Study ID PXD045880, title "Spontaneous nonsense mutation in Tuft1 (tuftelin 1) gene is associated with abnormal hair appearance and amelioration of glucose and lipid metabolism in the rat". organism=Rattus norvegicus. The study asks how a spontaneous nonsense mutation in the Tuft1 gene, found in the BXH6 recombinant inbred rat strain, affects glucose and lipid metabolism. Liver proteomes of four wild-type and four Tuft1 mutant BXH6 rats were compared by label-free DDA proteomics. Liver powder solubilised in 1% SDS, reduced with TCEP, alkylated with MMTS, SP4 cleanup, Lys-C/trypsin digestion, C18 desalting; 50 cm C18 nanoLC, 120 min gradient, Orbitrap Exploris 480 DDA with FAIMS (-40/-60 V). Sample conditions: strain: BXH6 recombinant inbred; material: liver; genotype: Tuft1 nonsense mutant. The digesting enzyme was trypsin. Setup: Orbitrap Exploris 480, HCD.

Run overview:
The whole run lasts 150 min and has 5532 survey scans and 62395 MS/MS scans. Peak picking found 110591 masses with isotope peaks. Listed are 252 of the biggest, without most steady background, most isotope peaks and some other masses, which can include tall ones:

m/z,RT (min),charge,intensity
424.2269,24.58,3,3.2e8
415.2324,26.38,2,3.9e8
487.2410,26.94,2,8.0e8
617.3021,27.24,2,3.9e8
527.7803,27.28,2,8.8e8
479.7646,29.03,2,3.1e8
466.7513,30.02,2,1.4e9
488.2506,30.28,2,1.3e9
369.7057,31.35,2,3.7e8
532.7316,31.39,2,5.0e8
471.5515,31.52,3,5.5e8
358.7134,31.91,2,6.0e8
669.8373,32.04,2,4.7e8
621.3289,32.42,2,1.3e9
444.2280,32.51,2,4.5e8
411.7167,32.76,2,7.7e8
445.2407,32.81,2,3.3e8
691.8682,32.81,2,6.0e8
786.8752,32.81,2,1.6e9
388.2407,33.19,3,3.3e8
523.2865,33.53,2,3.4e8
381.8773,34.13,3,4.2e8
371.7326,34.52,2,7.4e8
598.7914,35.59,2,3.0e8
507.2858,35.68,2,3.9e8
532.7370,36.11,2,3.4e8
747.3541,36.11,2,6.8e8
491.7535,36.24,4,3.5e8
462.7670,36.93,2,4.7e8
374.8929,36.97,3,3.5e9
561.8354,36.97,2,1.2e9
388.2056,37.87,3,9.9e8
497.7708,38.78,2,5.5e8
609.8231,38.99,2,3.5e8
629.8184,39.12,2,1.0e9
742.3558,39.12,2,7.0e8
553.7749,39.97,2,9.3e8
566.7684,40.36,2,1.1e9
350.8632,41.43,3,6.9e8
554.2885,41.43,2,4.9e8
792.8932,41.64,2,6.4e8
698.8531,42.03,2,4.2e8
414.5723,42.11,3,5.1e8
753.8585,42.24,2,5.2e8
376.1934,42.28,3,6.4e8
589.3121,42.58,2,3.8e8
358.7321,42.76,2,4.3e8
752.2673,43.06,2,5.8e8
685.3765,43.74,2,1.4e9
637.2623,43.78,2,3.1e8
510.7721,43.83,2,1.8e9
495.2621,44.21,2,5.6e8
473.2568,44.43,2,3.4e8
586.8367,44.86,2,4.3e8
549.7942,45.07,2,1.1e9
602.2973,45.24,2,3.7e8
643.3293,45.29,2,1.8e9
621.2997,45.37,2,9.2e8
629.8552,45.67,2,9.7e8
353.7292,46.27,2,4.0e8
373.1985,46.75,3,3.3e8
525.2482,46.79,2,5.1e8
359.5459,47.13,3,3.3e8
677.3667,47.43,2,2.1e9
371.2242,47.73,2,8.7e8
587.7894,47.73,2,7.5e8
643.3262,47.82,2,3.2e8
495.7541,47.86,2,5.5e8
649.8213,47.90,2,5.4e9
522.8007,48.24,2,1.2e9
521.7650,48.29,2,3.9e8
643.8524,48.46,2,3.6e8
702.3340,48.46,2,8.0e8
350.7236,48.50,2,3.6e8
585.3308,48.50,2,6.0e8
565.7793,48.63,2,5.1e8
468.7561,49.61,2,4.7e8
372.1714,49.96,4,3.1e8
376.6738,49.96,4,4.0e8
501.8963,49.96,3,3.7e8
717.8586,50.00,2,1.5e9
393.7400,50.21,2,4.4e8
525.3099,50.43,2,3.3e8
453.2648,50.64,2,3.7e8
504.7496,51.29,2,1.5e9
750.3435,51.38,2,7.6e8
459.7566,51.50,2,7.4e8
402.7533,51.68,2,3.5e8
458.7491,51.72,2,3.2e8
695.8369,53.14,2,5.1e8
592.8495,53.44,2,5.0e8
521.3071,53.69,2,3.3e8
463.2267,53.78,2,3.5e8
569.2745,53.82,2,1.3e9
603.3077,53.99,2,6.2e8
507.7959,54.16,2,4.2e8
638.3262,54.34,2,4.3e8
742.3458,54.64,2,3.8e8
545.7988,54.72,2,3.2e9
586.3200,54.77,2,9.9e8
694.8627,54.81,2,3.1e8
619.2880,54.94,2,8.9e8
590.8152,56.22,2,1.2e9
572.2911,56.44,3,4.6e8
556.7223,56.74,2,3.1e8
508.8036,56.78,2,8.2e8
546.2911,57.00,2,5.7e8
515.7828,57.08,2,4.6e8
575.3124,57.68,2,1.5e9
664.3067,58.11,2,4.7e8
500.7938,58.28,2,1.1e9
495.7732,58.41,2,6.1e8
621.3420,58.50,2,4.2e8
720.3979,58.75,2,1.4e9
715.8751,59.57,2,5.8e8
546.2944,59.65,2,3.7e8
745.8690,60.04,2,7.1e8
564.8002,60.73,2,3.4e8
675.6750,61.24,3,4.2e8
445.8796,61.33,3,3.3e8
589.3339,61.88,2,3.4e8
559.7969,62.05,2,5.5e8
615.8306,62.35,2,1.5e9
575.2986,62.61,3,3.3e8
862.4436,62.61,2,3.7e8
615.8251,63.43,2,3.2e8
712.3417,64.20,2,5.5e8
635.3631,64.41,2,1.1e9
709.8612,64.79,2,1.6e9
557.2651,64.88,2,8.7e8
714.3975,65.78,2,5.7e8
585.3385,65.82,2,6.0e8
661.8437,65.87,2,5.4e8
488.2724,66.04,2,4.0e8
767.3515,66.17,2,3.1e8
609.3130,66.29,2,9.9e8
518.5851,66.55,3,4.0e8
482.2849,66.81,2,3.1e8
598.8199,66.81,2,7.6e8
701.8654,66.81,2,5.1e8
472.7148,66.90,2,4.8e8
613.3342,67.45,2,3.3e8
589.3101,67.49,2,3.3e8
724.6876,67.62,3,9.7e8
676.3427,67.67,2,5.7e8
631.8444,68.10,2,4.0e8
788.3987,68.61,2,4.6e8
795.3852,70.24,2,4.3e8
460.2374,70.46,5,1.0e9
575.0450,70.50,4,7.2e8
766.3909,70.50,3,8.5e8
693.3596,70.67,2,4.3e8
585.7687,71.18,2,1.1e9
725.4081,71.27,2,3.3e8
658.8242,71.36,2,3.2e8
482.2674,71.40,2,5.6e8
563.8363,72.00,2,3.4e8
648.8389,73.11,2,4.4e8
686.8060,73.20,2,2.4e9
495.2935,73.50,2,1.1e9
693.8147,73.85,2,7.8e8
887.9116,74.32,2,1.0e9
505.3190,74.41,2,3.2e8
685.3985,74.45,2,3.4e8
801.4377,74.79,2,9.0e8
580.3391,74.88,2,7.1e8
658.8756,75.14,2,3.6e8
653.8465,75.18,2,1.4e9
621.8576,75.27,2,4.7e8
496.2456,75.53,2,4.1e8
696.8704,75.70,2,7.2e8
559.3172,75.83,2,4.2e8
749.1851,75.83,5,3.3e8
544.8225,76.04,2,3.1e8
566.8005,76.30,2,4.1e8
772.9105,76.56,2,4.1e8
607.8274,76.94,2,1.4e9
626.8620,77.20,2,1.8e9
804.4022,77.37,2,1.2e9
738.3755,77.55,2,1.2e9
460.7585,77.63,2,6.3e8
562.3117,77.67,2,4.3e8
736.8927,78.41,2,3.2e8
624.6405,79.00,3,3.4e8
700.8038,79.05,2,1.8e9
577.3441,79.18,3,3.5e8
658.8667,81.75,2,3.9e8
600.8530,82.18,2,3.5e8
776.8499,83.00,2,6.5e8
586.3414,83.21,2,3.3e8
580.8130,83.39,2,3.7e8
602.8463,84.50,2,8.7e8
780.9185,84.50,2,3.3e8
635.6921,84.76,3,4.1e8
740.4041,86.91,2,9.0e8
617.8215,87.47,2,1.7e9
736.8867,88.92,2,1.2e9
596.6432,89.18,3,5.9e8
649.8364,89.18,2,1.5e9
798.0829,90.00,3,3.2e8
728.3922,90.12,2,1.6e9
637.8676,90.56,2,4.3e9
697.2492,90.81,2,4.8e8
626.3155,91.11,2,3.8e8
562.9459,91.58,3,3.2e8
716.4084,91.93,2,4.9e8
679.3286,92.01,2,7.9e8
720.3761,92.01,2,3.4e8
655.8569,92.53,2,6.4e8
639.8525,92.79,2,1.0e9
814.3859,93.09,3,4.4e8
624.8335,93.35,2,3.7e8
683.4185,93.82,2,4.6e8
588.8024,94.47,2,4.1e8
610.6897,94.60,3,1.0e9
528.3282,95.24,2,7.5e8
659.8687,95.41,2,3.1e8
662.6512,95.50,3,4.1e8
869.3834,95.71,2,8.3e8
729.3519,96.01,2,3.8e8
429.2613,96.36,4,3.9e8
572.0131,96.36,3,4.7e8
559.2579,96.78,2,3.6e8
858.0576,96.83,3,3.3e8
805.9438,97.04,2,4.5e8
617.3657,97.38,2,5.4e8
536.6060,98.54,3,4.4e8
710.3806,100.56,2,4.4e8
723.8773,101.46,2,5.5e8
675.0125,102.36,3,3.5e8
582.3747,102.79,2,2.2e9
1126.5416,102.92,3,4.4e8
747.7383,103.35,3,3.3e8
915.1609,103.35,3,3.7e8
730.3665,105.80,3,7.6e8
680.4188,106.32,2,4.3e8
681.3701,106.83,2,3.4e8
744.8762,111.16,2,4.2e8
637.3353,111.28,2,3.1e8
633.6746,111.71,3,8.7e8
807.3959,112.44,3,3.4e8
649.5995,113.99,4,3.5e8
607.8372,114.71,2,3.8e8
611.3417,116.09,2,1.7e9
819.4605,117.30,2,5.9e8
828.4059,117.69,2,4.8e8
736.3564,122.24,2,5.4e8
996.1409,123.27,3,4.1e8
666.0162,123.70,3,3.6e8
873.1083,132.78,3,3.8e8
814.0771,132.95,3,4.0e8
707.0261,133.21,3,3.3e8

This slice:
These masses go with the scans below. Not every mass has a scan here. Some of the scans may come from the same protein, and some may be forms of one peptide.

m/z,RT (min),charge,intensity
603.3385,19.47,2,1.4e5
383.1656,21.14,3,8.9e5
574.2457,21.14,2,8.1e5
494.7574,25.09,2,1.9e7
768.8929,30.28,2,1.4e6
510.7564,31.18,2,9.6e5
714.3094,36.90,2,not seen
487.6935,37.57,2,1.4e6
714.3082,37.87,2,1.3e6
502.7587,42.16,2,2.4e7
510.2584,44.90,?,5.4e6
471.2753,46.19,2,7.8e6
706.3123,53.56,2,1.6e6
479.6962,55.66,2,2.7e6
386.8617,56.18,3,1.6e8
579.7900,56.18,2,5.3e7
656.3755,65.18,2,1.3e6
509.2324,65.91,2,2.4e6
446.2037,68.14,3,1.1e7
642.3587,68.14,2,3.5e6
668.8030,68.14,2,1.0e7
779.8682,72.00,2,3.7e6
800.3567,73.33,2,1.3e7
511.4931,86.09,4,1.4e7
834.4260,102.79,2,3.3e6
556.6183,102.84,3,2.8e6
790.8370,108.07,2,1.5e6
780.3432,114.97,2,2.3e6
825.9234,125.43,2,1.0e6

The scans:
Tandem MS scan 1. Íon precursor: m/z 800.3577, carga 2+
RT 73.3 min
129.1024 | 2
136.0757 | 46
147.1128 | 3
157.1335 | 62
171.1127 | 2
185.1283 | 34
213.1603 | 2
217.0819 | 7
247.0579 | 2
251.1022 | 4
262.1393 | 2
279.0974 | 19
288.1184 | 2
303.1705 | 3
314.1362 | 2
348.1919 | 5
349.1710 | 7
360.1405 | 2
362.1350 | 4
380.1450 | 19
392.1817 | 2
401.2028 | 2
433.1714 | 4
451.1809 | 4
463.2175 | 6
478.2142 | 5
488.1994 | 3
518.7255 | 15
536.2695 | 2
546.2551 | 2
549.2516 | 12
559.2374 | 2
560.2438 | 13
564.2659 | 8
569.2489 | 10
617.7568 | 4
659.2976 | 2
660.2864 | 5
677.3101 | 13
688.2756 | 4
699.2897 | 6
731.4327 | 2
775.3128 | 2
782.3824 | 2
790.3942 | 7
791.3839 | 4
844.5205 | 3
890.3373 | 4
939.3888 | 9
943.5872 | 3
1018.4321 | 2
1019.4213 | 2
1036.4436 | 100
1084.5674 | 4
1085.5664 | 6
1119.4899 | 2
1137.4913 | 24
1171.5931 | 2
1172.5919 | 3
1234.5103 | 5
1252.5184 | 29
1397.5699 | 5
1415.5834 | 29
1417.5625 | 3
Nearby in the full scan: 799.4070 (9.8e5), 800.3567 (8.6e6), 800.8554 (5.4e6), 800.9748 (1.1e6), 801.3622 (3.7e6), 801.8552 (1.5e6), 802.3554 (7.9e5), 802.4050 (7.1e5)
Hits:
* AIYDTPC(+45.99)IQAESDK - 0.99
Ion assignments: y1-H2O at 129.1024, imm. Y at 136.0757, y1 at 147.1128, a2 at 157.1335, b2 at 185.1283, internal-DT at 217.0819, internal-PC(+45.99) at 247.0579, internal-YD-CO at 251.1022, y2 at 262.1393, internal-YD at 279.0974, internal-AES at 288.1184, internal-DTP at 314.1362, b3 at 348.1919, y3 at 349.1710, internal-PC(+45.99)I at 360.1405, internal-YDT-H2O at 362.1350, internal-YDT at 380.1450, internal-IYD at 392.1817, b4 at 463.2175, y4 at 478.2142, internal-PC(+45.99)IQ at 488.1994, y9++ at 518.7255, a5 at 536.2695, b5-H2O at 546.2551, y5 at 549.2516, internal-PC(+45.99)IQA at 559.2374, y10-H2O++ at 560.2438, b5 at 564.2659, y10++ at 569.2489, y11-H2O++ at 617.7568, y6-H2O at 659.2976, y6-NH3 at 660.2864, y6 at 677.3101, internal-PC(+45.99)IQAE at 688.2756, y12-H2O++ at 699.2897, y7 at 790.3942, y8 at 939.3888, y9-H2O at 1018.4321, y9-NH3 at 1019.4213, y9 at 1036.4436, y10-H2O at 1119.4899, y10 at 1137.4913, b11-NH3 at 1234.5103, y11 at 1252.5184, y12-H2O at 1397.5699, y12 at 1415.5834

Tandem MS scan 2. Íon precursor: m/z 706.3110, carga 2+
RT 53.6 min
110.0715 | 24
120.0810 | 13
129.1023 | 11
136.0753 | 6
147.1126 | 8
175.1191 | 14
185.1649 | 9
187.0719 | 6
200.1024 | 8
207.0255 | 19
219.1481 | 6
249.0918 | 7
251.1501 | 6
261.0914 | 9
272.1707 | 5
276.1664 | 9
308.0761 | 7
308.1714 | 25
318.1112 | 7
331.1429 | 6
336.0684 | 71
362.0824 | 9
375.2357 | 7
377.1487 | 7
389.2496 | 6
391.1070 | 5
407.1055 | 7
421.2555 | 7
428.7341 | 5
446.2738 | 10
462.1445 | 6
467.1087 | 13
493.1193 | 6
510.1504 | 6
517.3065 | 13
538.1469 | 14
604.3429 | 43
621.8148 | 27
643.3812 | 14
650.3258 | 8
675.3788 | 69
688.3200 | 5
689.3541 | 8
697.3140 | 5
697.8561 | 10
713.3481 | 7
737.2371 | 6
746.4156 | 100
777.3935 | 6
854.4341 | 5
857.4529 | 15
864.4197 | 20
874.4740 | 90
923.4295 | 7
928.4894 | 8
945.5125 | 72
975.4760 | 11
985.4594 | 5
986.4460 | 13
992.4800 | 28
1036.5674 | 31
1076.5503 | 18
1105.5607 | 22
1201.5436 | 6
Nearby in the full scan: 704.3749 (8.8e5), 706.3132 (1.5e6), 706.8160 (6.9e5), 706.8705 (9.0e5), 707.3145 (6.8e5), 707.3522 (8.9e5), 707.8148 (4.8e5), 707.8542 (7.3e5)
Hits:
* C(+45.99)GEMAQAASAAVTR - 0.99
Ion assignments: y1 at 175.1191, internal-GE at 187.0719, internal-AQ at 200.1024, b2 at 207.0255, internal-EM at 261.0914, y2 at 276.1664, a3 at 308.0761, internal-GEM at 318.1112, internal-MAQ at 331.1429, b3 at 336.0684, y3 at 375.2357, y9-H2O++ at 428.7341, y4 at 446.2738, b4 at 467.1087, a5 at 510.1504, y5 at 517.3065, b5 at 538.1469, y6 at 604.3429, y7 at 675.3788, b7 at 737.2371, y8 at 746.4156, y9-NH3 at 857.4529, y9 at 874.4740, y10-NH3 at 928.4894, y10 at 945.5125, y11 at 1076.5503

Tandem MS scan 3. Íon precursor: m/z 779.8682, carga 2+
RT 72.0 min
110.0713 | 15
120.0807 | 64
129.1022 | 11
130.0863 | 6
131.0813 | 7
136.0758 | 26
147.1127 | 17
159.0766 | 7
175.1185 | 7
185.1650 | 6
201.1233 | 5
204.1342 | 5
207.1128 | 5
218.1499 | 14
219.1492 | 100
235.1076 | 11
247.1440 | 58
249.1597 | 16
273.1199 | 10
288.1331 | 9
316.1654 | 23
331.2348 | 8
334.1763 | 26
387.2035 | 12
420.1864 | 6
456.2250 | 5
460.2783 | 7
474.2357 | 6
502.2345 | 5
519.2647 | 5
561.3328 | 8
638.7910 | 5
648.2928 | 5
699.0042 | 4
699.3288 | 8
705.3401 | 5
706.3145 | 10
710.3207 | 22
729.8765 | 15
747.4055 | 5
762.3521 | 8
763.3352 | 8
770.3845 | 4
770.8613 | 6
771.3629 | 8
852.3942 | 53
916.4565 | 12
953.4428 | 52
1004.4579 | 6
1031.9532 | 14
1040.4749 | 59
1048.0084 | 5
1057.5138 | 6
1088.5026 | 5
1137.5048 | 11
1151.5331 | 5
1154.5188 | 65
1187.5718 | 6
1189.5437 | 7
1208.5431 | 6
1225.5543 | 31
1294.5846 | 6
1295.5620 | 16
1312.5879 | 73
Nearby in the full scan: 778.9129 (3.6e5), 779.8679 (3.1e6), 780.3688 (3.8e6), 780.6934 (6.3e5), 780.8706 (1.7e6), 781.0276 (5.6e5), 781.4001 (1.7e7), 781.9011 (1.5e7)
Hits:
* VFSANSTAAC(+45.99)TELAK - 0.99
Ion assignments: imm. F at 120.0807, y1-H2O at 129.1022, y1-NH3 at 130.0863, internal-SA-CO at 131.0813, y1 at 147.1127, internal-SA at 159.0766, y2-NH3 at 201.1233, internal-FS-CO at 207.1128, y2 at 218.1499, a2 at 219.1492, internal-FS at 235.1076, b2 at 247.1440, internal-SAN at 273.1199, b3-H2O at 316.1654, y3 at 331.2348, b3 at 334.1763, b4-H2O at 387.2035, internal-FSAN at 420.1864, y4 at 460.2783, b5-NH3 at 502.2345, y6 at 710.3207, parent-H2O++ at 770.8613, parent-H2O++ isotope at 771.3629, y8 at 852.3942, y9 at 953.4428, y10 at 1040.4749, y11 at 1154.5188, y12 at 1225.5543, y13-H2O at 1294.5846, y13-NH3 at 1295.5620, y13 at 1312.5879

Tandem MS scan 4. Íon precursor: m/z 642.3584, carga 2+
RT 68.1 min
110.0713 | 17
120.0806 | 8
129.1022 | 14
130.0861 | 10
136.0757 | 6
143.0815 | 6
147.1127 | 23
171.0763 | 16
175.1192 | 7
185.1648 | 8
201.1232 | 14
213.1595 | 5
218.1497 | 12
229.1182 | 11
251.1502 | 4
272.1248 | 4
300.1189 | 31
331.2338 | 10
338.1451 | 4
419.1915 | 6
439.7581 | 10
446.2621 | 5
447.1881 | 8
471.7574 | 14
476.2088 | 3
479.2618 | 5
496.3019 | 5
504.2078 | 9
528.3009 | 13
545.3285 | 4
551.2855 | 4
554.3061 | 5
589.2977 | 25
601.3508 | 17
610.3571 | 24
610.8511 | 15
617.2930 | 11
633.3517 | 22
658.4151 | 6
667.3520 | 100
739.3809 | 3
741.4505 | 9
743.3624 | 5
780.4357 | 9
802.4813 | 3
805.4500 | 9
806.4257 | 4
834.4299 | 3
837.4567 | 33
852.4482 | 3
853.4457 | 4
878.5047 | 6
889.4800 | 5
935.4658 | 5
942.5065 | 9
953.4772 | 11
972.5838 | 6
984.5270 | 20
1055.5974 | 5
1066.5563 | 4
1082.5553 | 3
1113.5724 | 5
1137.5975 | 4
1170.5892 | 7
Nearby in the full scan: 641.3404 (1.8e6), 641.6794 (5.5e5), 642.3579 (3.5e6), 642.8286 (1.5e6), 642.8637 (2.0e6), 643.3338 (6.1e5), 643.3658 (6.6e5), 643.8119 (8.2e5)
Hits:
* EVLHM(+15.99)LVDLAK - 0.99
Ion assignments: imm. H at 110.0713, y1-H2O at 129.1022, y1-NH3 at 130.0861, y1 at 147.1127, a2 at 201.1232, y2 at 218.1497, b2 at 229.1182, y3 at 331.2338, y8-CH4SO++ at 439.7581, y4 at 446.2621, y8++ at 471.7574, b4 at 479.2618, y9-CH4SO++ at 496.3019, y9++ at 528.3009, y5 at 545.3285, parent-CH4SO++ at 610.3571, parent-H2O++ at 633.3517, y6 at 658.4151, b6 at 739.3809, y7-CH4SO at 741.4505, y7 at 805.4500, y8-CH4SO at 878.5047, b8-CH4SO at 889.4800, b8-H2O at 935.4658, y8 at 942.5065, b8 at 953.4772, y9 at 1055.5974, b9 at 1066.5563, b10 at 1137.5975

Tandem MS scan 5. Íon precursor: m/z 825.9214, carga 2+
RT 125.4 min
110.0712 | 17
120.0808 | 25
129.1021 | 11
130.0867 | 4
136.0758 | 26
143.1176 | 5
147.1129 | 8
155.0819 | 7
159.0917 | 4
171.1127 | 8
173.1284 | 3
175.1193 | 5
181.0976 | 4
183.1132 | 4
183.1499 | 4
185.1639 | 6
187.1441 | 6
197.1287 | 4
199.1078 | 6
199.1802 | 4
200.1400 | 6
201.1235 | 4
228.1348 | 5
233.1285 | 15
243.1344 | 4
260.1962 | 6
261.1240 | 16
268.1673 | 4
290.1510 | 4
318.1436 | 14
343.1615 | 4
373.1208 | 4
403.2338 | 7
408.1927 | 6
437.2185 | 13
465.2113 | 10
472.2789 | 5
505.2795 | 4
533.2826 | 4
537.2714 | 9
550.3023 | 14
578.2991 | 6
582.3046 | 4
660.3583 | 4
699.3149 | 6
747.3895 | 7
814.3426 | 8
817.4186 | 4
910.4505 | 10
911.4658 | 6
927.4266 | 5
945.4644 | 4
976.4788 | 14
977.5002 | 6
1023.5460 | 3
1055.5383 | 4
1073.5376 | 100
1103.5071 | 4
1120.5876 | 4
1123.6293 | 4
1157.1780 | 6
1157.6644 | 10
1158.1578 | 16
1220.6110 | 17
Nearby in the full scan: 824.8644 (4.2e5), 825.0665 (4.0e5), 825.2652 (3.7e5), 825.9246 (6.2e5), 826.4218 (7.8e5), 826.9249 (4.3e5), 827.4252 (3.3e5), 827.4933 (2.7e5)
Hits:
* IGPYFPPLC(+45.99)LEDLK - 0.99
Ion assignments: imm. F at 120.0808, y1-H2O at 129.1021, y1-NH3 at 130.0867, imm. Y at 136.0758, a2 at 143.1176, y1 at 147.1129, internal-GP at 155.0819, b2 at 171.1127, internal-PY-CO at 233.1285, internal-LE at 243.1344, y2 at 260.1962, internal-PY at 261.1240, b3 at 268.1673, internal-GPY at 318.1436, internal-PYF at 408.1927, internal-GPYF at 465.2113, y9++ at 537.2714, a5 at 550.3023, b5 at 578.2991, y8 at 976.4788, y9-H2O at 1055.5383, y9 at 1073.5376, y10 at 1220.6110

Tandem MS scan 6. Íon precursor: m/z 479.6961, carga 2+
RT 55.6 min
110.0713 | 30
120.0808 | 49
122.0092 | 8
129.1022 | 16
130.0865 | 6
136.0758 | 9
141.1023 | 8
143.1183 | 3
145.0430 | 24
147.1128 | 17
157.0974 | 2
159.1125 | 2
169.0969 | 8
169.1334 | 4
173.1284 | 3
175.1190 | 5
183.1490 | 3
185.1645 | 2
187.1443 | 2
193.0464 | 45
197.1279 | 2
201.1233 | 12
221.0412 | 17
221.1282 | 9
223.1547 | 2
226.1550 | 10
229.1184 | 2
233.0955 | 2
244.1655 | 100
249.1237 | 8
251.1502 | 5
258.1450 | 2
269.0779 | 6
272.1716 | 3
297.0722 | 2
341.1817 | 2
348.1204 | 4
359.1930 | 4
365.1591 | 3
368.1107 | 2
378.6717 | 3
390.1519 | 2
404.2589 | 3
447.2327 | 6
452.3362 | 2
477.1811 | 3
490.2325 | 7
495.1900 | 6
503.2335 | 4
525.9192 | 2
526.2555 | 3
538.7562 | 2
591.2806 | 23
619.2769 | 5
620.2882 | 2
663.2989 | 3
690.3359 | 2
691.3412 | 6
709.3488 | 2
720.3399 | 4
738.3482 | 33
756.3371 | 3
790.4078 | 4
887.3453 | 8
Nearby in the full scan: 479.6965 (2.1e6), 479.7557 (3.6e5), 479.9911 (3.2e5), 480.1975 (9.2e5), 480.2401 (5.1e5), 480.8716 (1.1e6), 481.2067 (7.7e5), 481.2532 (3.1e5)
Hits:
* AC(+45.99)FTMDPK - 0.99
Ion assignments: imm. F at 120.0808, y1-H2O at 129.1022, y1-NH3 at 130.0865, y1 at 147.1128, a2 at 193.0464, b2 at 221.0412, internal-FT-CO at 221.1282, y2-H2O at 226.1550, internal-TM at 233.0955, y2 at 244.1655, internal-FT at 249.1237, internal-C(+45.99)F-CO at 269.0779, internal-C(+45.99)F at 297.0722, y3-H2O at 341.1817, internal-TMD at 348.1204, y3 at 359.1930, b3 at 368.1107, y4 at 490.2325, internal-FTMD at 495.1900, y5 at 591.2806, y6-H2O at 720.3399, y6 at 738.3482, y7 at 887.3453

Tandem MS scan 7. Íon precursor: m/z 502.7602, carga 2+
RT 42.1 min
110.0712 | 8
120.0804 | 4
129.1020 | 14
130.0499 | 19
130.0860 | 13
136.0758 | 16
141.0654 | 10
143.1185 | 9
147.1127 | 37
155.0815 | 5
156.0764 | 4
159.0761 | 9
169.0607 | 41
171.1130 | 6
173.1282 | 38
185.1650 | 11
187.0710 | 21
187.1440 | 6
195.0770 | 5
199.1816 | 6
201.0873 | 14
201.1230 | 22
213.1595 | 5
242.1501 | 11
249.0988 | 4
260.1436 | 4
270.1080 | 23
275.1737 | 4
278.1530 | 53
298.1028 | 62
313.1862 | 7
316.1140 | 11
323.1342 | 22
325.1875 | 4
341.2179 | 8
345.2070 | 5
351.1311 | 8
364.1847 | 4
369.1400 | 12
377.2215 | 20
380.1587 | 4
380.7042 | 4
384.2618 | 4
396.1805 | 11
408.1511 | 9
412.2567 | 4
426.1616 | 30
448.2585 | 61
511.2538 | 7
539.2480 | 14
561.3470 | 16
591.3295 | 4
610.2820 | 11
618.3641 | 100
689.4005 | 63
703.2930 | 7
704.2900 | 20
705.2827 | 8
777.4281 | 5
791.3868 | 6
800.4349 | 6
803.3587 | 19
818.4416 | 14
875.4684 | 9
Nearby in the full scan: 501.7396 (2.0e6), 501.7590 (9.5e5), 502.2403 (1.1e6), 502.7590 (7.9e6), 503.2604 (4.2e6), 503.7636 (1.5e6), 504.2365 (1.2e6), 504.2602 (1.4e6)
Hits:
* EGEAGIAVMK - 0.99
Ion assignments: y1-H2O at 129.1020, y1-NH3 at 130.0860, internal-GI-CO at 143.1185, y1 at 147.1127, a2 at 159.0761, b2-H2O at 169.0607, internal-GI at 171.1130, b2 at 187.0710, internal-EA at 201.0873, internal-AGI at 242.1501, y2-H2O at 260.1436, y2 at 278.1530, b3-H2O at 298.1028, internal-AGIA at 313.1862, b3 at 316.1140, internal-GIAV at 341.2179, y7++ at 345.2070, b4-H2O at 369.1400, y3 at 377.2215, b5-H2O at 426.1616, y4 at 448.2585, b6-H2O at 539.2480, y5 at 561.3470, b7-H2O at 610.2820, y6 at 618.3641, y7 at 689.4005, y8-H2O at 800.4349, y8 at 818.4416, y9 at 875.4684

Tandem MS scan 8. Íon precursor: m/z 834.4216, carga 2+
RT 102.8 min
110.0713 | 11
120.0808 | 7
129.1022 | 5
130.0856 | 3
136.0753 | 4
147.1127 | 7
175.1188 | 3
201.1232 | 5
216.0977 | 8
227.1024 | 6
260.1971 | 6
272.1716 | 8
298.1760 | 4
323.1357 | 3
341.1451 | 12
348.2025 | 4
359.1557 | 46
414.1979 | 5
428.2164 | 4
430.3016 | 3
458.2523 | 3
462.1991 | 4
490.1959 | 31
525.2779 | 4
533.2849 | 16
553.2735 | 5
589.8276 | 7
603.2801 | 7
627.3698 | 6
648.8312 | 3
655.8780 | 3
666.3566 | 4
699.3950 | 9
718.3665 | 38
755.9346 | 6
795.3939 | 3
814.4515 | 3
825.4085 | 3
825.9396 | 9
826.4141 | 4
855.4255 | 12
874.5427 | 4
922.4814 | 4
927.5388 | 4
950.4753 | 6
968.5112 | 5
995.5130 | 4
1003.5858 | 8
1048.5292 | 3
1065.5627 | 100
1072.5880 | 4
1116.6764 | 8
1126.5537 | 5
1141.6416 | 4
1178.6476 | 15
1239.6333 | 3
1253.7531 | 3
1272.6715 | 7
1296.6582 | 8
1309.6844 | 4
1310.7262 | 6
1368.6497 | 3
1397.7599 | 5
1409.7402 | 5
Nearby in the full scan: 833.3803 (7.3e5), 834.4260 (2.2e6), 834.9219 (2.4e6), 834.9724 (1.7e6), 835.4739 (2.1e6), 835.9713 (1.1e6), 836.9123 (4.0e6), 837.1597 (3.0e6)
Hits:
* (+42.01)-TTNMLPLHPYWPR - 0.99
Ion assignments: imm. H at 110.0713, imm. Y at 136.0753, y1 at 175.1188, internal-TN at 216.0977, b2-H2O at 227.1024, y2 at 272.1716, b3-H2O at 341.1451, internal-PLH at 348.2025, b3 at 359.1557, y6++ at 428.2164, y3 at 458.2523, a4 at 462.1991, b4 at 490.1959, y8++ at 533.2849, y9++ at 589.8276, b5 at 603.2801, y5 at 718.3665, parent-H2O++ at 825.4085, y6 at 855.4255, a8 at 922.4814, b8 at 950.4753, y7 at 968.5112, y8-NH3 at 1048.5292, y8 at 1065.5627, y9 at 1178.6476, y10 at 1309.6844
Looks chimeric with: SALSGHLETVMLGLLK (2+), giving y1 at 147.1127, y2 at 260.1971, y4 at 430.3016, b6 at 553.2735, b7 at 666.3566, b8 at 795.3939, y8 at 874.5427, b10 at 995.5130, y9 at 1003.5858, y10 at 1116.6764, b11 at 1126.5537, b12 at 1239.6333, b13 at 1296.6582, b14 at 1409.7402

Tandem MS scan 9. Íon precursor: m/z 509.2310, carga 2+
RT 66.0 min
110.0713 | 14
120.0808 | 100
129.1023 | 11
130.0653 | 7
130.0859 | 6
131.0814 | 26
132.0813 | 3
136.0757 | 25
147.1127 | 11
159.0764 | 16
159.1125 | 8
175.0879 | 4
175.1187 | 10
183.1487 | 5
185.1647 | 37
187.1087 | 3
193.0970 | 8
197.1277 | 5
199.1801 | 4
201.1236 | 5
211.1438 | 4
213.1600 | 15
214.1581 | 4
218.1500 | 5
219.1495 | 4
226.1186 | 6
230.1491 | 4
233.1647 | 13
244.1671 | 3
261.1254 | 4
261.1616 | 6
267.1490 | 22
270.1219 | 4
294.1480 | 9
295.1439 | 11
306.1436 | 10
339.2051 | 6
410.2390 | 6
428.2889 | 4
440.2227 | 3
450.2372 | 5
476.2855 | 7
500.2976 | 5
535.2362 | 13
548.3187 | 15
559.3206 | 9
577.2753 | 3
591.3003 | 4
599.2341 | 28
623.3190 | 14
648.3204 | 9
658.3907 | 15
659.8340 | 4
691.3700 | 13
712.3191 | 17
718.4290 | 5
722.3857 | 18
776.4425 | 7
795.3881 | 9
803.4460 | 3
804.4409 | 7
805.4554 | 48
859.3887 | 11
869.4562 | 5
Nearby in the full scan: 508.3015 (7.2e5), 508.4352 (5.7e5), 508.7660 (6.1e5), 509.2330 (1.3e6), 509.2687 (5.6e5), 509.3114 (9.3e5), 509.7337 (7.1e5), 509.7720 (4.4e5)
Hits:
* SAFLC(+45.99)GVM(+15.99)K - 0.99
Ion assignments: imm. F at 120.0808, y1-H2O at 129.1023, y1-NH3 at 130.0859, a2 at 131.0814, y1 at 147.1127, b2 at 159.0764, y2-CH4SO at 230.1491, y2 at 294.1480, b3 at 306.1436, y4 at 450.2372, y5-CH4SO at 535.2362, y5 at 599.2341, y6-CH4SO at 648.3204, y6 at 712.3191, y7-CH4SO at 795.3881, y7 at 859.3887

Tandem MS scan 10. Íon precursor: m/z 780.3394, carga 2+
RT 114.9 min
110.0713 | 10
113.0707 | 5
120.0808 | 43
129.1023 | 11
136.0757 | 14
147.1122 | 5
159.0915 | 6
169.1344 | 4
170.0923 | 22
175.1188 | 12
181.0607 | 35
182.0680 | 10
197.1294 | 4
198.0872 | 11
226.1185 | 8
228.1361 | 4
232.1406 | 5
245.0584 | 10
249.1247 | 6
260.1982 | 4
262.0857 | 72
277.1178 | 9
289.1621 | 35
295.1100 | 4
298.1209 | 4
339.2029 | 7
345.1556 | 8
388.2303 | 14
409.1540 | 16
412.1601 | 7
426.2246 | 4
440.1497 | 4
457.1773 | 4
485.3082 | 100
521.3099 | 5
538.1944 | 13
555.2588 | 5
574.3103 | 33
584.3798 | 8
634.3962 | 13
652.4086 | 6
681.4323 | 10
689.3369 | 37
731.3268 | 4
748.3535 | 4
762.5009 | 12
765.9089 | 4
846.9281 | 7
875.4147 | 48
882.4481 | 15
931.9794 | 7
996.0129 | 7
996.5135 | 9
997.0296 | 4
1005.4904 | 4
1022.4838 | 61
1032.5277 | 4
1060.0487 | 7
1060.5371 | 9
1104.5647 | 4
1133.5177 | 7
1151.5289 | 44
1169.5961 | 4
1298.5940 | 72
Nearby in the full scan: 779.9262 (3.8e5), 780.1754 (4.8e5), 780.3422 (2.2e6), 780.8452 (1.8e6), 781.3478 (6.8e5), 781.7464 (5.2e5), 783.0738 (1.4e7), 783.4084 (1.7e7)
Hits:
* NM(+15.99)FEFWDWVGGR - 0.99
Ion assignments: imm. F at 120.0808, imm. W at 159.0915, y1 at 175.1188, b2-CH4SO at 198.0872, y2 at 232.1406, b2-NH3 at 245.0584, internal-FE-CO at 249.1247, b2 at 262.0857, internal-FE at 277.1178, y3 at 289.1621, internal-M(+15.99)F at 295.1100, b3-CH4SO at 345.1556, y4 at 388.2303, b3 at 409.1540, b4 at 538.1944, y5 at 574.3103, y6 at 689.3369, y7 at 875.4147, y8 at 1022.4838, y9-H2O at 1133.5177, y9 at 1151.5289, y10 at 1298.5940

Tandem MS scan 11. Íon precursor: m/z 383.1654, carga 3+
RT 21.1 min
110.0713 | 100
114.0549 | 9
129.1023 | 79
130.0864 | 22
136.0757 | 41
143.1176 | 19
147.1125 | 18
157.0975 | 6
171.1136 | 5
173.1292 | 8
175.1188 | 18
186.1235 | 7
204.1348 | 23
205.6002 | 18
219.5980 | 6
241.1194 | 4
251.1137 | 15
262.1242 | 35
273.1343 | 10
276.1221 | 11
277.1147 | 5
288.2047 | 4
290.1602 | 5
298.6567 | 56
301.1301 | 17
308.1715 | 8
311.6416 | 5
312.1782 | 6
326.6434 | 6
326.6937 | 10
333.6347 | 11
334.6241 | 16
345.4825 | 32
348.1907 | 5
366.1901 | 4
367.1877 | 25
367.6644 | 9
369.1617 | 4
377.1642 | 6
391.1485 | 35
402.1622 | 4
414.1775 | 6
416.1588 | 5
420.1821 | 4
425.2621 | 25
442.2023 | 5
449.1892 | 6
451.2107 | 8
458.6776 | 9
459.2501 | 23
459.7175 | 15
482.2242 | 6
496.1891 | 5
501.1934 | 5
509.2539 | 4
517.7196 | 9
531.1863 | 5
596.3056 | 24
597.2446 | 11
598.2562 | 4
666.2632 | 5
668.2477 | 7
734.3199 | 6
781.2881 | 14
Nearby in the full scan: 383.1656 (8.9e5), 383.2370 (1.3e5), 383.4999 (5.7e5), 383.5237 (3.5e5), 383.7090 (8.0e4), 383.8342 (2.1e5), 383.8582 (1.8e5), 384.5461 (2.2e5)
Hits:
* (+42.01)-AHYHDDYGK - 0.99
Ion assignments: imm. H at 110.0713, b1 at 114.0549, y1-H2O at 129.1023, y1-NH3 at 130.0864, imm. Y at 136.0757, y1 at 147.1125, y2-H2O at 186.1235, y2 at 204.1348, b2 at 251.1137, b4++ at 276.1221, b5++ at 333.6347, y8+++ at 345.4825, parent-H2O+++ at 377.1642, b6++ at 391.1485, b3 at 414.1775, internal-YHD at 416.1588, y7++ at 449.1892, y4 at 482.2242, b8++ at 501.1934, y8++ at 517.7196, internal-YHDD at 531.1863, b5 at 666.2632, b6 at 781.2881

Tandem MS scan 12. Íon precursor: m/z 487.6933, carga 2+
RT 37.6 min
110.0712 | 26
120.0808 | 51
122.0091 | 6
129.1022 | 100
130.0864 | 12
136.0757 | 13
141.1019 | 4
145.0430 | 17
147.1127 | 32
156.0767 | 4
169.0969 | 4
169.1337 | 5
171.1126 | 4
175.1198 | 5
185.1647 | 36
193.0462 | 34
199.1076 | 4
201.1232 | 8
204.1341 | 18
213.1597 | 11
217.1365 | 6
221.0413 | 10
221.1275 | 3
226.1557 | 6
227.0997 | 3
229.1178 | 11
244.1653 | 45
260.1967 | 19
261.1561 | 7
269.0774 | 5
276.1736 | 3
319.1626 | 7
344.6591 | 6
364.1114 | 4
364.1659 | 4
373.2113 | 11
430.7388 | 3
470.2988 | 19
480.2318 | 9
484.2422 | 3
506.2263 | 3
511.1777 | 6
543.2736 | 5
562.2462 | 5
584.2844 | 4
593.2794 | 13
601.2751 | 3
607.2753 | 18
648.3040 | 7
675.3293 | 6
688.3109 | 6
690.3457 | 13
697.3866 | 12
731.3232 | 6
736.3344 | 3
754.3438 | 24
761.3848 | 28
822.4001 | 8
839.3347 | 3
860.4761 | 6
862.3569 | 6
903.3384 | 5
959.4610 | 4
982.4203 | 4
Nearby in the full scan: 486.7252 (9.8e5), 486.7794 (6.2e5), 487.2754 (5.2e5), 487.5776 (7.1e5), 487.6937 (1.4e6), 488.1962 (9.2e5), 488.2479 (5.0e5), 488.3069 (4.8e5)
Relative to scan 6, the neutral mass is about 15.99 Da heavier. The peaks in common include that scan's b2, y1 and y2. Moved by the same mass: scan 6's y4 to 506.2263, y5 to 607.2753, y6 to 754.3438, y7 to 903.3384.
Hits:
* AC(+45.99)FTM(+15.99)DPK - 0.99
Ion assignments: imm. F at 120.0808, y1-H2O at 129.1022, y1-NH3 at 130.0864, y1 at 147.1127, a2 at 193.0462, b2 at 221.0413, y2-H2O at 226.1557, y2 at 244.1653, y4 at 506.2263, y5-CH4SO at 543.2736, y5 at 607.2753, y6-CH4SO at 690.3457, y6-H2O at 736.3344, y6 at 754.3438, y7 at 903.3384

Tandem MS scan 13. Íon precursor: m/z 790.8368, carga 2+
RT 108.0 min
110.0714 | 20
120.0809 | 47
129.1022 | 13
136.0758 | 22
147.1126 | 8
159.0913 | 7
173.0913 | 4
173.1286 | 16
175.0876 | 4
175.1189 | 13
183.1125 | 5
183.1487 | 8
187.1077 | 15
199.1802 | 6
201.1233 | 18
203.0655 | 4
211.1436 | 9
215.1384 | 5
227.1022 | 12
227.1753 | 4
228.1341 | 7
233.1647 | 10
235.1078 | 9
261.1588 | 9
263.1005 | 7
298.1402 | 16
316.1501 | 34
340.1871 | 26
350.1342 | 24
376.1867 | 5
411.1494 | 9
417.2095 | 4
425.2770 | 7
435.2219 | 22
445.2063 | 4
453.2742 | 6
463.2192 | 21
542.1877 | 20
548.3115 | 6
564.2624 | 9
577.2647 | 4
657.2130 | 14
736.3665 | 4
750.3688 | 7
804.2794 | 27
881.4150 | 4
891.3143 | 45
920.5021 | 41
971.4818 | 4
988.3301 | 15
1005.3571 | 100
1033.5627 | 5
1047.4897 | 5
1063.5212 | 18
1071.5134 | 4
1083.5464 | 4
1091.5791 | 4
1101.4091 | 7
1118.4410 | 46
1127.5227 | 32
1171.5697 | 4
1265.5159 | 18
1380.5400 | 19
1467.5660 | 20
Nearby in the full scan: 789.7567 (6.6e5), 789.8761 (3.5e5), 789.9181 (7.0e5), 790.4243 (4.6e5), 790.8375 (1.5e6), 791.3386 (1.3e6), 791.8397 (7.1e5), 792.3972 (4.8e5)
Hits:
* ISDFLNSFDMSC(+45.99)R - 0.99
Ion assignments: imm. F at 120.0809, a2 at 173.1286, y1 at 175.1189, b2-H2O at 183.1125, b2 at 201.1233, internal-SD at 203.0655, internal-LN at 228.1341, internal-FL-CO at 233.1647, internal-SF at 235.1078, internal-FL at 261.1588, internal-DF at 263.1005, b3-H2O at 298.1402, b3 at 316.1501, internal-SDF at 350.1342, internal-DFL at 376.1867, y3 at 411.1494, a4 at 435.2219, b4-H2O at 445.2063, b4 at 463.2192, y4 at 542.1877, y5 at 657.2130, y6 at 804.2794, y7 at 891.3143, y8-NH3 at 988.3301, y8 at 1005.3571, y9-NH3 at 1101.4091, y9 at 1118.4410, y10 at 1265.5159, y11 at 1380.5400, y12 at 1467.5660

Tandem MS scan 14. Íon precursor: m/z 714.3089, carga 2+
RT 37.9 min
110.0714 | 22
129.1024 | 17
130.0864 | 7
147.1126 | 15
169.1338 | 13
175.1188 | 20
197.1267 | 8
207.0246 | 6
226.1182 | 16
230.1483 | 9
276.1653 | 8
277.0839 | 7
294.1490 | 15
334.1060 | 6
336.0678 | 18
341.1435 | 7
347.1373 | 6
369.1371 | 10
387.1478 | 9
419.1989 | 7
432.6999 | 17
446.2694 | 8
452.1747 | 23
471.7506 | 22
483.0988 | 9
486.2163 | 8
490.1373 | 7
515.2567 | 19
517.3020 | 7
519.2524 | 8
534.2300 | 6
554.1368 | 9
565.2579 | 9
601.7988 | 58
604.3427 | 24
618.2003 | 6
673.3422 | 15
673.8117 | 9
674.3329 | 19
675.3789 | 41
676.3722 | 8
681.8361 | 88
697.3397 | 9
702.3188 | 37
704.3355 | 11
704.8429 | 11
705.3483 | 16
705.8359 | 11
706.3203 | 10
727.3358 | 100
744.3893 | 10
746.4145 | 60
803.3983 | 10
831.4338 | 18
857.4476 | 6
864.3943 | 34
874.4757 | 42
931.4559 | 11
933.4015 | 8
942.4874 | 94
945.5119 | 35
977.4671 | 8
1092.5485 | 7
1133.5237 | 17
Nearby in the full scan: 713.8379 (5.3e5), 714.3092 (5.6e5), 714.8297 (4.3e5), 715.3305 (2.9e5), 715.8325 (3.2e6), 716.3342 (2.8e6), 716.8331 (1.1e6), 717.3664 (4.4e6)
Against scan 2, the neutral mass is about 16.00 Da heavier. Recurring here: that scan's y2, y4, y5, y6, y7, y8, y9 and y10. Shifted by that mass: scan 2's b4 to 483.0988, b5 to 554.1368, y11 to 1092.5485.
Hits:
* C(+45.99)GEM(+15.99)AQAASAAVTR - 0.99
Ion assignments: y1 at 175.1188, b2 at 207.0246, y2 at 276.1653, internal-GEM(+15.99) at 334.1060, b3 at 336.0678, internal-M(+15.99)AQ at 347.1373, y4 at 446.2694, b4 at 483.0988, y5 at 517.3020, b5 at 554.1368, y6 at 604.3427, b6-CH4SO at 618.2003, y7 at 675.3789, y8 at 746.4145, y9-NH3 at 857.4476, y9 at 874.4757, y10 at 945.5119, y11 at 1092.5485

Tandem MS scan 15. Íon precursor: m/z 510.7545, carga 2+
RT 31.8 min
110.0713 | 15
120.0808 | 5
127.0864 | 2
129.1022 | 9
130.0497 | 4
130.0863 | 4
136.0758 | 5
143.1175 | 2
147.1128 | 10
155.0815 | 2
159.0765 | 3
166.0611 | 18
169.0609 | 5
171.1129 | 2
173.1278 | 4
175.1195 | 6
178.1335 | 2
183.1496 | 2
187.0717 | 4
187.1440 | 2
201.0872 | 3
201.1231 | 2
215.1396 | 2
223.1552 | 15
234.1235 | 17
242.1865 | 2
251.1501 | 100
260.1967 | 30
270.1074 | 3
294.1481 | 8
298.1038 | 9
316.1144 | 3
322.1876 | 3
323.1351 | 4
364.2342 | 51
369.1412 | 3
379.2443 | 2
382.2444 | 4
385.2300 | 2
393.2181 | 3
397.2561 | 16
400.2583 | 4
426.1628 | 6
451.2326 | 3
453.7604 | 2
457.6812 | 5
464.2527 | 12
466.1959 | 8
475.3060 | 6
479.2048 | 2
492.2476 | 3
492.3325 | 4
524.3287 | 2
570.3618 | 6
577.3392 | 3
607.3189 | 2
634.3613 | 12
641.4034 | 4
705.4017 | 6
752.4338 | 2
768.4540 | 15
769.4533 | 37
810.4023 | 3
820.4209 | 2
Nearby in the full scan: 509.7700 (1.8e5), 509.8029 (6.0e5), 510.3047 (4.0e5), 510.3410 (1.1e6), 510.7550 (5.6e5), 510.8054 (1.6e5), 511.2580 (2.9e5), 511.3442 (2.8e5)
Against scan 7, this peptide measures about 15.99 Da heavier. Shared peaks include that scan's b2, b3 and y1. Moved by the same mass: scan 7's y2 to 294.1481, y3 to 393.2181, y4 to 464.2527, y5 to 577.3392, y6 to 634.3613.
Hits:
* EGEAGIAVM(+15.99)K - 0.99
Ion assignments: y1-H2O at 129.1022, y1-NH3 at 130.0863, y1 at 147.1128, a2 at 159.0765, b2-H2O at 169.0609, b2 at 187.0717, y2 at 294.1481, b3-H2O at 298.1038, b3 at 316.1144, b4-H2O at 369.1412, y3 at 393.2181, y4-CH4SO at 400.2583, b5-H2O at 426.1628, y4 at 464.2527, y6-CH4SO at 570.3618, y5 at 577.3392, y6 at 634.3613, y7-CH4SO at 641.4034, y7 at 705.4017, b9-CH4SO at 810.4023

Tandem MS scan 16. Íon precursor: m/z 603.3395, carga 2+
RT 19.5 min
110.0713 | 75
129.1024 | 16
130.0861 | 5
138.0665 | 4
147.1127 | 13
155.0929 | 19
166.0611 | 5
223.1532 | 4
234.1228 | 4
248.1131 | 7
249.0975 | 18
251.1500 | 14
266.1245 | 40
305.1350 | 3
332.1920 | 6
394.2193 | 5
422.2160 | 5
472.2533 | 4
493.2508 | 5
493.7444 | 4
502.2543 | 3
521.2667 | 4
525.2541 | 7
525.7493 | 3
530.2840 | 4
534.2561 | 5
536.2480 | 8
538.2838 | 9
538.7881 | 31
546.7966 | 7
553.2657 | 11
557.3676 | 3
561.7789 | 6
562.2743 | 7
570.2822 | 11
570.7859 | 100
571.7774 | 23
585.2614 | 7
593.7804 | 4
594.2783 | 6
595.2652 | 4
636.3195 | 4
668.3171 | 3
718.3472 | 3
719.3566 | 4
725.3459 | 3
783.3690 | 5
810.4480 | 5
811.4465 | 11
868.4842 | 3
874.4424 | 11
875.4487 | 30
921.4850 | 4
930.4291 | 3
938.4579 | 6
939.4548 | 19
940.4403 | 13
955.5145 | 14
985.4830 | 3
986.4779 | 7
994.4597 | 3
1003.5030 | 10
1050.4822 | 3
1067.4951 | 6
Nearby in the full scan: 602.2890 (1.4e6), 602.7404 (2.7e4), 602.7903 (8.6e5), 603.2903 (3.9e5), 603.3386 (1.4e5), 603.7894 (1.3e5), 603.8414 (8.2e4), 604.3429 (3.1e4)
Hits:
* LHSSSHPTIVK - 0.95
Ion assignments: imm. H at 110.0713, y1-H2O at 129.1024, y1-NH3 at 130.0861, y1 at 147.1127, a2 at 223.1532, b2 at 251.1500, b10++ at 530.2840, y10-NH3++ at 538.2838, y10++ at 546.7966, y5 at 557.3676, y8 at 868.4842, y9 at 955.5145

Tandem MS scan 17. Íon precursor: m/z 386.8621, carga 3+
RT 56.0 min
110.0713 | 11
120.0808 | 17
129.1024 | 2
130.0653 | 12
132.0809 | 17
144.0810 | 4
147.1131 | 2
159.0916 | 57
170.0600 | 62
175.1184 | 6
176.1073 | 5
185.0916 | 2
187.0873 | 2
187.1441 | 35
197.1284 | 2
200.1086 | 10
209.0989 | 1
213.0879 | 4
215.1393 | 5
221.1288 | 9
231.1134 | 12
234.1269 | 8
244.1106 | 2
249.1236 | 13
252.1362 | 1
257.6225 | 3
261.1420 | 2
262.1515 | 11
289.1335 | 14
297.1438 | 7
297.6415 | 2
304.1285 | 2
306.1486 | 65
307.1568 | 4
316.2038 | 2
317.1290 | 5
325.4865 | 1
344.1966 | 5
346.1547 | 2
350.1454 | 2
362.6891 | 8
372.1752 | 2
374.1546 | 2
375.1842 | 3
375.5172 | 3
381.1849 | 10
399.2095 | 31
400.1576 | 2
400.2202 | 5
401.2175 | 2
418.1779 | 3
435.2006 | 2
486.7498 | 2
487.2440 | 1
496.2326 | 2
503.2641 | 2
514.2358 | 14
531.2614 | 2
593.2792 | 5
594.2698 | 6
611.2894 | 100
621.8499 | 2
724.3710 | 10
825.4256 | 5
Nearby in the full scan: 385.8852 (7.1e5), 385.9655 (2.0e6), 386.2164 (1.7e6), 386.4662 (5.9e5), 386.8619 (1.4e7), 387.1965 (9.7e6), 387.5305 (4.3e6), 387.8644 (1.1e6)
Hits:
* WFTIPDHSR - 0.99
Ion assignments: imm. H at 110.0713, imm. F at 120.0808, imm. W at 159.0916, y1 at 175.1184, internal-PD-CO at 185.0916, internal-TI-CO at 187.1441, internal-TI-H2O at 197.1284, y3++ at 200.1086, internal-PD at 213.0879, internal-TI at 215.1393, internal-FT-CO at 221.1288, internal-FT-H2O at 231.1134, internal-FT at 249.1236, y4++ at 257.6225, y2 at 262.1515, y5-H2O++ at 297.1438, y5++ at 306.1486, internal-PDH at 350.1454, y6++ at 362.6891, parent-NH3+++ at 381.1849, y3 at 399.2095, b3 at 435.2006, y8++ at 486.7498, y4-H2O at 496.2326, y4 at 514.2358, y5-H2O at 593.2792, y5-NH3 at 594.2698, y5 at 611.2894, y6 at 724.3710, y7 at 825.4256

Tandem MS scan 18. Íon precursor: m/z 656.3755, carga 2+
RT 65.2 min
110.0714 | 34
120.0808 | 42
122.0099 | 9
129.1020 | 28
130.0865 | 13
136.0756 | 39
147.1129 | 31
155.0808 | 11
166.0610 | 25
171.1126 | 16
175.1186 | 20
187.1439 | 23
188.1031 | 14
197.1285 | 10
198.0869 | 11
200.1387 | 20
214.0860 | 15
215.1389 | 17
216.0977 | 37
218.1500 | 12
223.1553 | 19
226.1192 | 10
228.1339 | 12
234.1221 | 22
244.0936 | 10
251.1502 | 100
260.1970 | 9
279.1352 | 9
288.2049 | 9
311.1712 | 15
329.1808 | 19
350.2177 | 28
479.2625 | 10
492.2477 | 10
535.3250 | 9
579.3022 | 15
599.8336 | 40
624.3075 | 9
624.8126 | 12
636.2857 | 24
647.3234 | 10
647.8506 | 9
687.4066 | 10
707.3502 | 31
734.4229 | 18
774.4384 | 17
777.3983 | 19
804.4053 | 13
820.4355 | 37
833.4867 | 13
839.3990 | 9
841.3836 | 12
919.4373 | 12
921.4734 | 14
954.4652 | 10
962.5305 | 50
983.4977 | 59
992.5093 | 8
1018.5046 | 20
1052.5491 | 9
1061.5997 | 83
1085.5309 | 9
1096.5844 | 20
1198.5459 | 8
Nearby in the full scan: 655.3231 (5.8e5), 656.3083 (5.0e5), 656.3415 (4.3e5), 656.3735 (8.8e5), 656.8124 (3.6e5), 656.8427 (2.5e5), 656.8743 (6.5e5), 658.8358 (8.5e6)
Hits:
* LHVEVAQFQLK - 0.99
Ion assignments: imm. H at 110.0714, imm. F at 120.0808, y1-H2O at 129.1020, y1-NH3 at 130.0865, y1 at 147.1129, a2 at 223.1553, b2 at 251.1502, y2 at 260.1970, b3 at 350.2177, b4 at 479.2625, y4 at 535.3250, y10++ at 599.8336, y6 at 734.4229, y7 at 833.4867, y8 at 962.5305, b9 at 1052.5491, y9 at 1061.5997

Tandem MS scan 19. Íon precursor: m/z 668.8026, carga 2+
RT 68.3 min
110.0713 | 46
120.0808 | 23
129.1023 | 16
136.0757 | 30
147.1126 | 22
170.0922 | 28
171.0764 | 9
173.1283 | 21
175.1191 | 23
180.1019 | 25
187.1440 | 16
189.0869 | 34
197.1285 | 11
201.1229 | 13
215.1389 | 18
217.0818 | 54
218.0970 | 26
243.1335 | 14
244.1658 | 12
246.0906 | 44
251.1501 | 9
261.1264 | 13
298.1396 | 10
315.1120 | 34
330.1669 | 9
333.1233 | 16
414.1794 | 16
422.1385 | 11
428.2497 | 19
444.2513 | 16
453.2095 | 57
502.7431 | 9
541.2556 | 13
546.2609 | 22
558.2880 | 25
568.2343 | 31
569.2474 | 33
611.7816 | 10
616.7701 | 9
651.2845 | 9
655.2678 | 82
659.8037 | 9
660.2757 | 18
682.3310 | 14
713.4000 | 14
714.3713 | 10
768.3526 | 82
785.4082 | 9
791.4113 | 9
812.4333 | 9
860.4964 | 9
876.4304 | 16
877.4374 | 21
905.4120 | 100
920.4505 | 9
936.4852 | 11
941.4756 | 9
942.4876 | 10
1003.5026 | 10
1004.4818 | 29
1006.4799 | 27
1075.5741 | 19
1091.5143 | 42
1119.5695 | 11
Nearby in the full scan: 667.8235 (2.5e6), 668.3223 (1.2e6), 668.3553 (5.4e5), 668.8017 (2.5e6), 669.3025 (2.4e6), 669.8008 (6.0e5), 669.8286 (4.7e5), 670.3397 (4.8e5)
Hits:
* NMSVHLSPC(+45.99)FR - 0.99
Ion assignments: imm. H at 110.0713, imm. F at 120.0808, internal-LS-CO at 173.1283, y1 at 175.1191, internal-LS at 201.1229, a2 at 218.0970, b2 at 246.0906, internal-HL at 251.1501, b3-H2O at 315.1120, b3 at 333.1233, b4-H2O at 414.1794, y7++ at 453.2095, y8++ at 502.7431, a5 at 541.2556, y9++ at 546.2609, y4 at 568.2343, b5 at 569.2474, y10++ at 611.7816, y5 at 655.2678, parent-H2O++ at 659.8037, b6 at 682.3310, y6 at 768.3526, y7 at 905.4120, y8 at 1004.4818, y9 at 1091.5143

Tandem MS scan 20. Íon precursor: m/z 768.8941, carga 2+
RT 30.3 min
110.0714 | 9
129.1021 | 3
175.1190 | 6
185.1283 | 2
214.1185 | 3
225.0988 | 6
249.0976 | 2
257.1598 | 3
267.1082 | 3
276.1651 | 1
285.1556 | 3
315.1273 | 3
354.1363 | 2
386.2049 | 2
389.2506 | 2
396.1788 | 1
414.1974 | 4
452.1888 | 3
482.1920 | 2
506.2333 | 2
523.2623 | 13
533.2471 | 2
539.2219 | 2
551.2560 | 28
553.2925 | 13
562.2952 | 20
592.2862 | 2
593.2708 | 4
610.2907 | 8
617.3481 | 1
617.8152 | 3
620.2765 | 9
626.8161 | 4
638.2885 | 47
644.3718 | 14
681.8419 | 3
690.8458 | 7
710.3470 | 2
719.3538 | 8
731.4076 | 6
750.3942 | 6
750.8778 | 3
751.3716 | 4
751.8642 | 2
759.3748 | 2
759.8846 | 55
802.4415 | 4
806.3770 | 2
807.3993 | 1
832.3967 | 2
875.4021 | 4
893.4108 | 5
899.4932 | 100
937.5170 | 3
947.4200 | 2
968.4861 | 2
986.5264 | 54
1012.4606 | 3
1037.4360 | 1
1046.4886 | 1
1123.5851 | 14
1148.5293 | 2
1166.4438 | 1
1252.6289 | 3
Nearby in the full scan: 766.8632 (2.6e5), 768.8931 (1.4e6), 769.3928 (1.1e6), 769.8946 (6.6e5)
Hits:
* VGGAEHSPASPSALTR - 0.99
Ion assignments: imm. H at 110.0714, a2 at 129.1021, y1 at 175.1190, internal-AL at 185.1283, b3 at 214.1185, internal-HS at 225.0988, internal-EH-H2O at 249.0976, a4 at 257.1598, internal-EH at 267.1082, y2 at 276.1651, b4 at 285.1556, internal-GGAE at 315.1273, a5 at 386.2049, y3 at 389.2506, b5 at 414.1974, a6 at 523.2623, b6-H2O at 533.2471, b6 at 551.2560, y11-H2O++ at 553.2925, y11++ at 562.2952, a7 at 610.2907, y12-H2O++ at 617.8152, b7-H2O at 620.2765, y12++ at 626.8161, b7 at 638.2885, y6 at 644.3718, b15++ at 681.8419, y14++ at 690.8458, y15-H2O++ at 710.3470, y15++ at 719.3538, y7 at 731.4076, parent-H2O++ at 759.8846, y8 at 802.4415, b9 at 806.3770, b10-H2O at 875.4021, b10 at 893.4108, y9 at 899.4932, y10 at 986.5264, y11 at 1123.5851, b13 at 1148.5293, y12 at 1252.6289

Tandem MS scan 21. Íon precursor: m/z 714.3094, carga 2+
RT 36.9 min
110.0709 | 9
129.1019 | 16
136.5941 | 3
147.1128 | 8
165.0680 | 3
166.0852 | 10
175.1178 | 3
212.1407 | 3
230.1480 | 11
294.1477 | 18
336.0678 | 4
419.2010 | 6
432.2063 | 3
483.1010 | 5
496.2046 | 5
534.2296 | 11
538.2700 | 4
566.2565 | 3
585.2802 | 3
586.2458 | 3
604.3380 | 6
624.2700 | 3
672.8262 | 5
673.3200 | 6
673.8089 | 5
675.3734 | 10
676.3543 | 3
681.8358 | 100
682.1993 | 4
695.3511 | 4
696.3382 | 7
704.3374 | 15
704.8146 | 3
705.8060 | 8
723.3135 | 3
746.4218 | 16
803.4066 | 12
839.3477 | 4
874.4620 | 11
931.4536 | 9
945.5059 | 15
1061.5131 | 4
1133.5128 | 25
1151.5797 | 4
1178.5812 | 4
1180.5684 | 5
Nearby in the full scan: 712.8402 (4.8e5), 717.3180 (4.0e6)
The same precursor as scan 14. The peaks in common include that scan's b3, b4, y1, y6, y7, y9 and y10.
Hits:
* C(+45.99)GEM(+15.99)AQAASAAVTR - 0.99
Ion assignments: y1 at 175.1178, b3 at 336.0678, b4 at 483.1010, y6 at 604.3380, y7 at 675.3734, b6 at 682.1993, y9 at 874.4620, y10 at 945.5059

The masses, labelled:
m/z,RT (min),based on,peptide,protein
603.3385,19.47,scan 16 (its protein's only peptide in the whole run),LHSSSHPTIVK,Usp33 (rests on one peptide)
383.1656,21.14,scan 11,(+42.01)-AHYHDDYGK,Uox
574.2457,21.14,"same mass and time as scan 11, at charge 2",(+42.01)-AHYHDDYGK,Uox
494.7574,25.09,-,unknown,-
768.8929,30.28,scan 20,VGGAEHSPASPSALTR,Lipase maturation factor (A6HD36)
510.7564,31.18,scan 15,EGEAGIAVM(+15.99)K,Eci1
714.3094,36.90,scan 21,C(+45.99)GEM(+15.99)AQAASAAVTR,Vars1
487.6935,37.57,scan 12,AC(+45.99)FTM(+15.99)DPK,Vars1
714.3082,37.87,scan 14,C(+45.99)GEM(+15.99)AQAASAAVTR,Vars1
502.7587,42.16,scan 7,EGEAGIAVMK,Eci1
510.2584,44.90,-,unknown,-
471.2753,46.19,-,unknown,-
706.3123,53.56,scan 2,C(+45.99)GEMAQAASAAVTR,Vars1
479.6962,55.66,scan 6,AC(+45.99)FTMDPK,Vars1
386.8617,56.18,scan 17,WFTIPDHSR,Eci1
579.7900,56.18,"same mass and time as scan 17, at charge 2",WFTIPDHSR,Eci1
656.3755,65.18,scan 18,LHVEVAQFQLK,Htatsf1
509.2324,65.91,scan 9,SAFLC(+45.99)GVM(+15.99)K,Hnrnpr
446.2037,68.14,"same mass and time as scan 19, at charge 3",NMSVHLSPC(+45.99)FR,Rps11
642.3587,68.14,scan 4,EVLHM(+15.99)LVDLAK,Gpi
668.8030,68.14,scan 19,NMSVHLSPC(+45.99)FR,Rps11
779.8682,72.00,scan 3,VFSANSTAAC(+45.99)TELAK,Prpsap1
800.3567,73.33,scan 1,AIYDTPC(+45.99)IQAESDK,Psmd12
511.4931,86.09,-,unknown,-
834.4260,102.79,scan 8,(+42.01)-TTNMLPLHPYWPR,Ebp
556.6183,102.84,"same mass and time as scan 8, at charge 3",(+42.01)-TTNMLPLHPYWPR,Ebp
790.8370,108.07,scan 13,ISDFLNSFDMSC(+45.99)R,Brk1
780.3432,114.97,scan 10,NM(+15.99)FEFWDWVGGR,Gpi
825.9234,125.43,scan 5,IGPYFPPLC(+45.99)LEDLK,Lipase maturation factor (A6HD36)

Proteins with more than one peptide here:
- Scans 2, 6, 12, 14 and 21: 2 peptides of Valine--tRNA ligase (Vars1, Q04462). These scans cover residues 443-450 and 682-695 of its 1264 residues.
- Scans 4 and 10: 2 peptides of Glucose-6-phosphate isomerase (Gpi, Q6P6V0). These scans cover residues 63-73 and 262-273 of its 558 residues.
- Scans 5 and 20: 2 peptides of Lipase maturation factor (rCG_34458, A6HD36). These scans cover residues 20-35 and 559-572 of its 592 residues.
- Scans 7, 15 and 17: 2 peptides of Enoyl-CoA delta isomerase 1, mitochondrial (Eci1, P23965). These scans cover residues 39-48 and 230-238 of its 289 residues.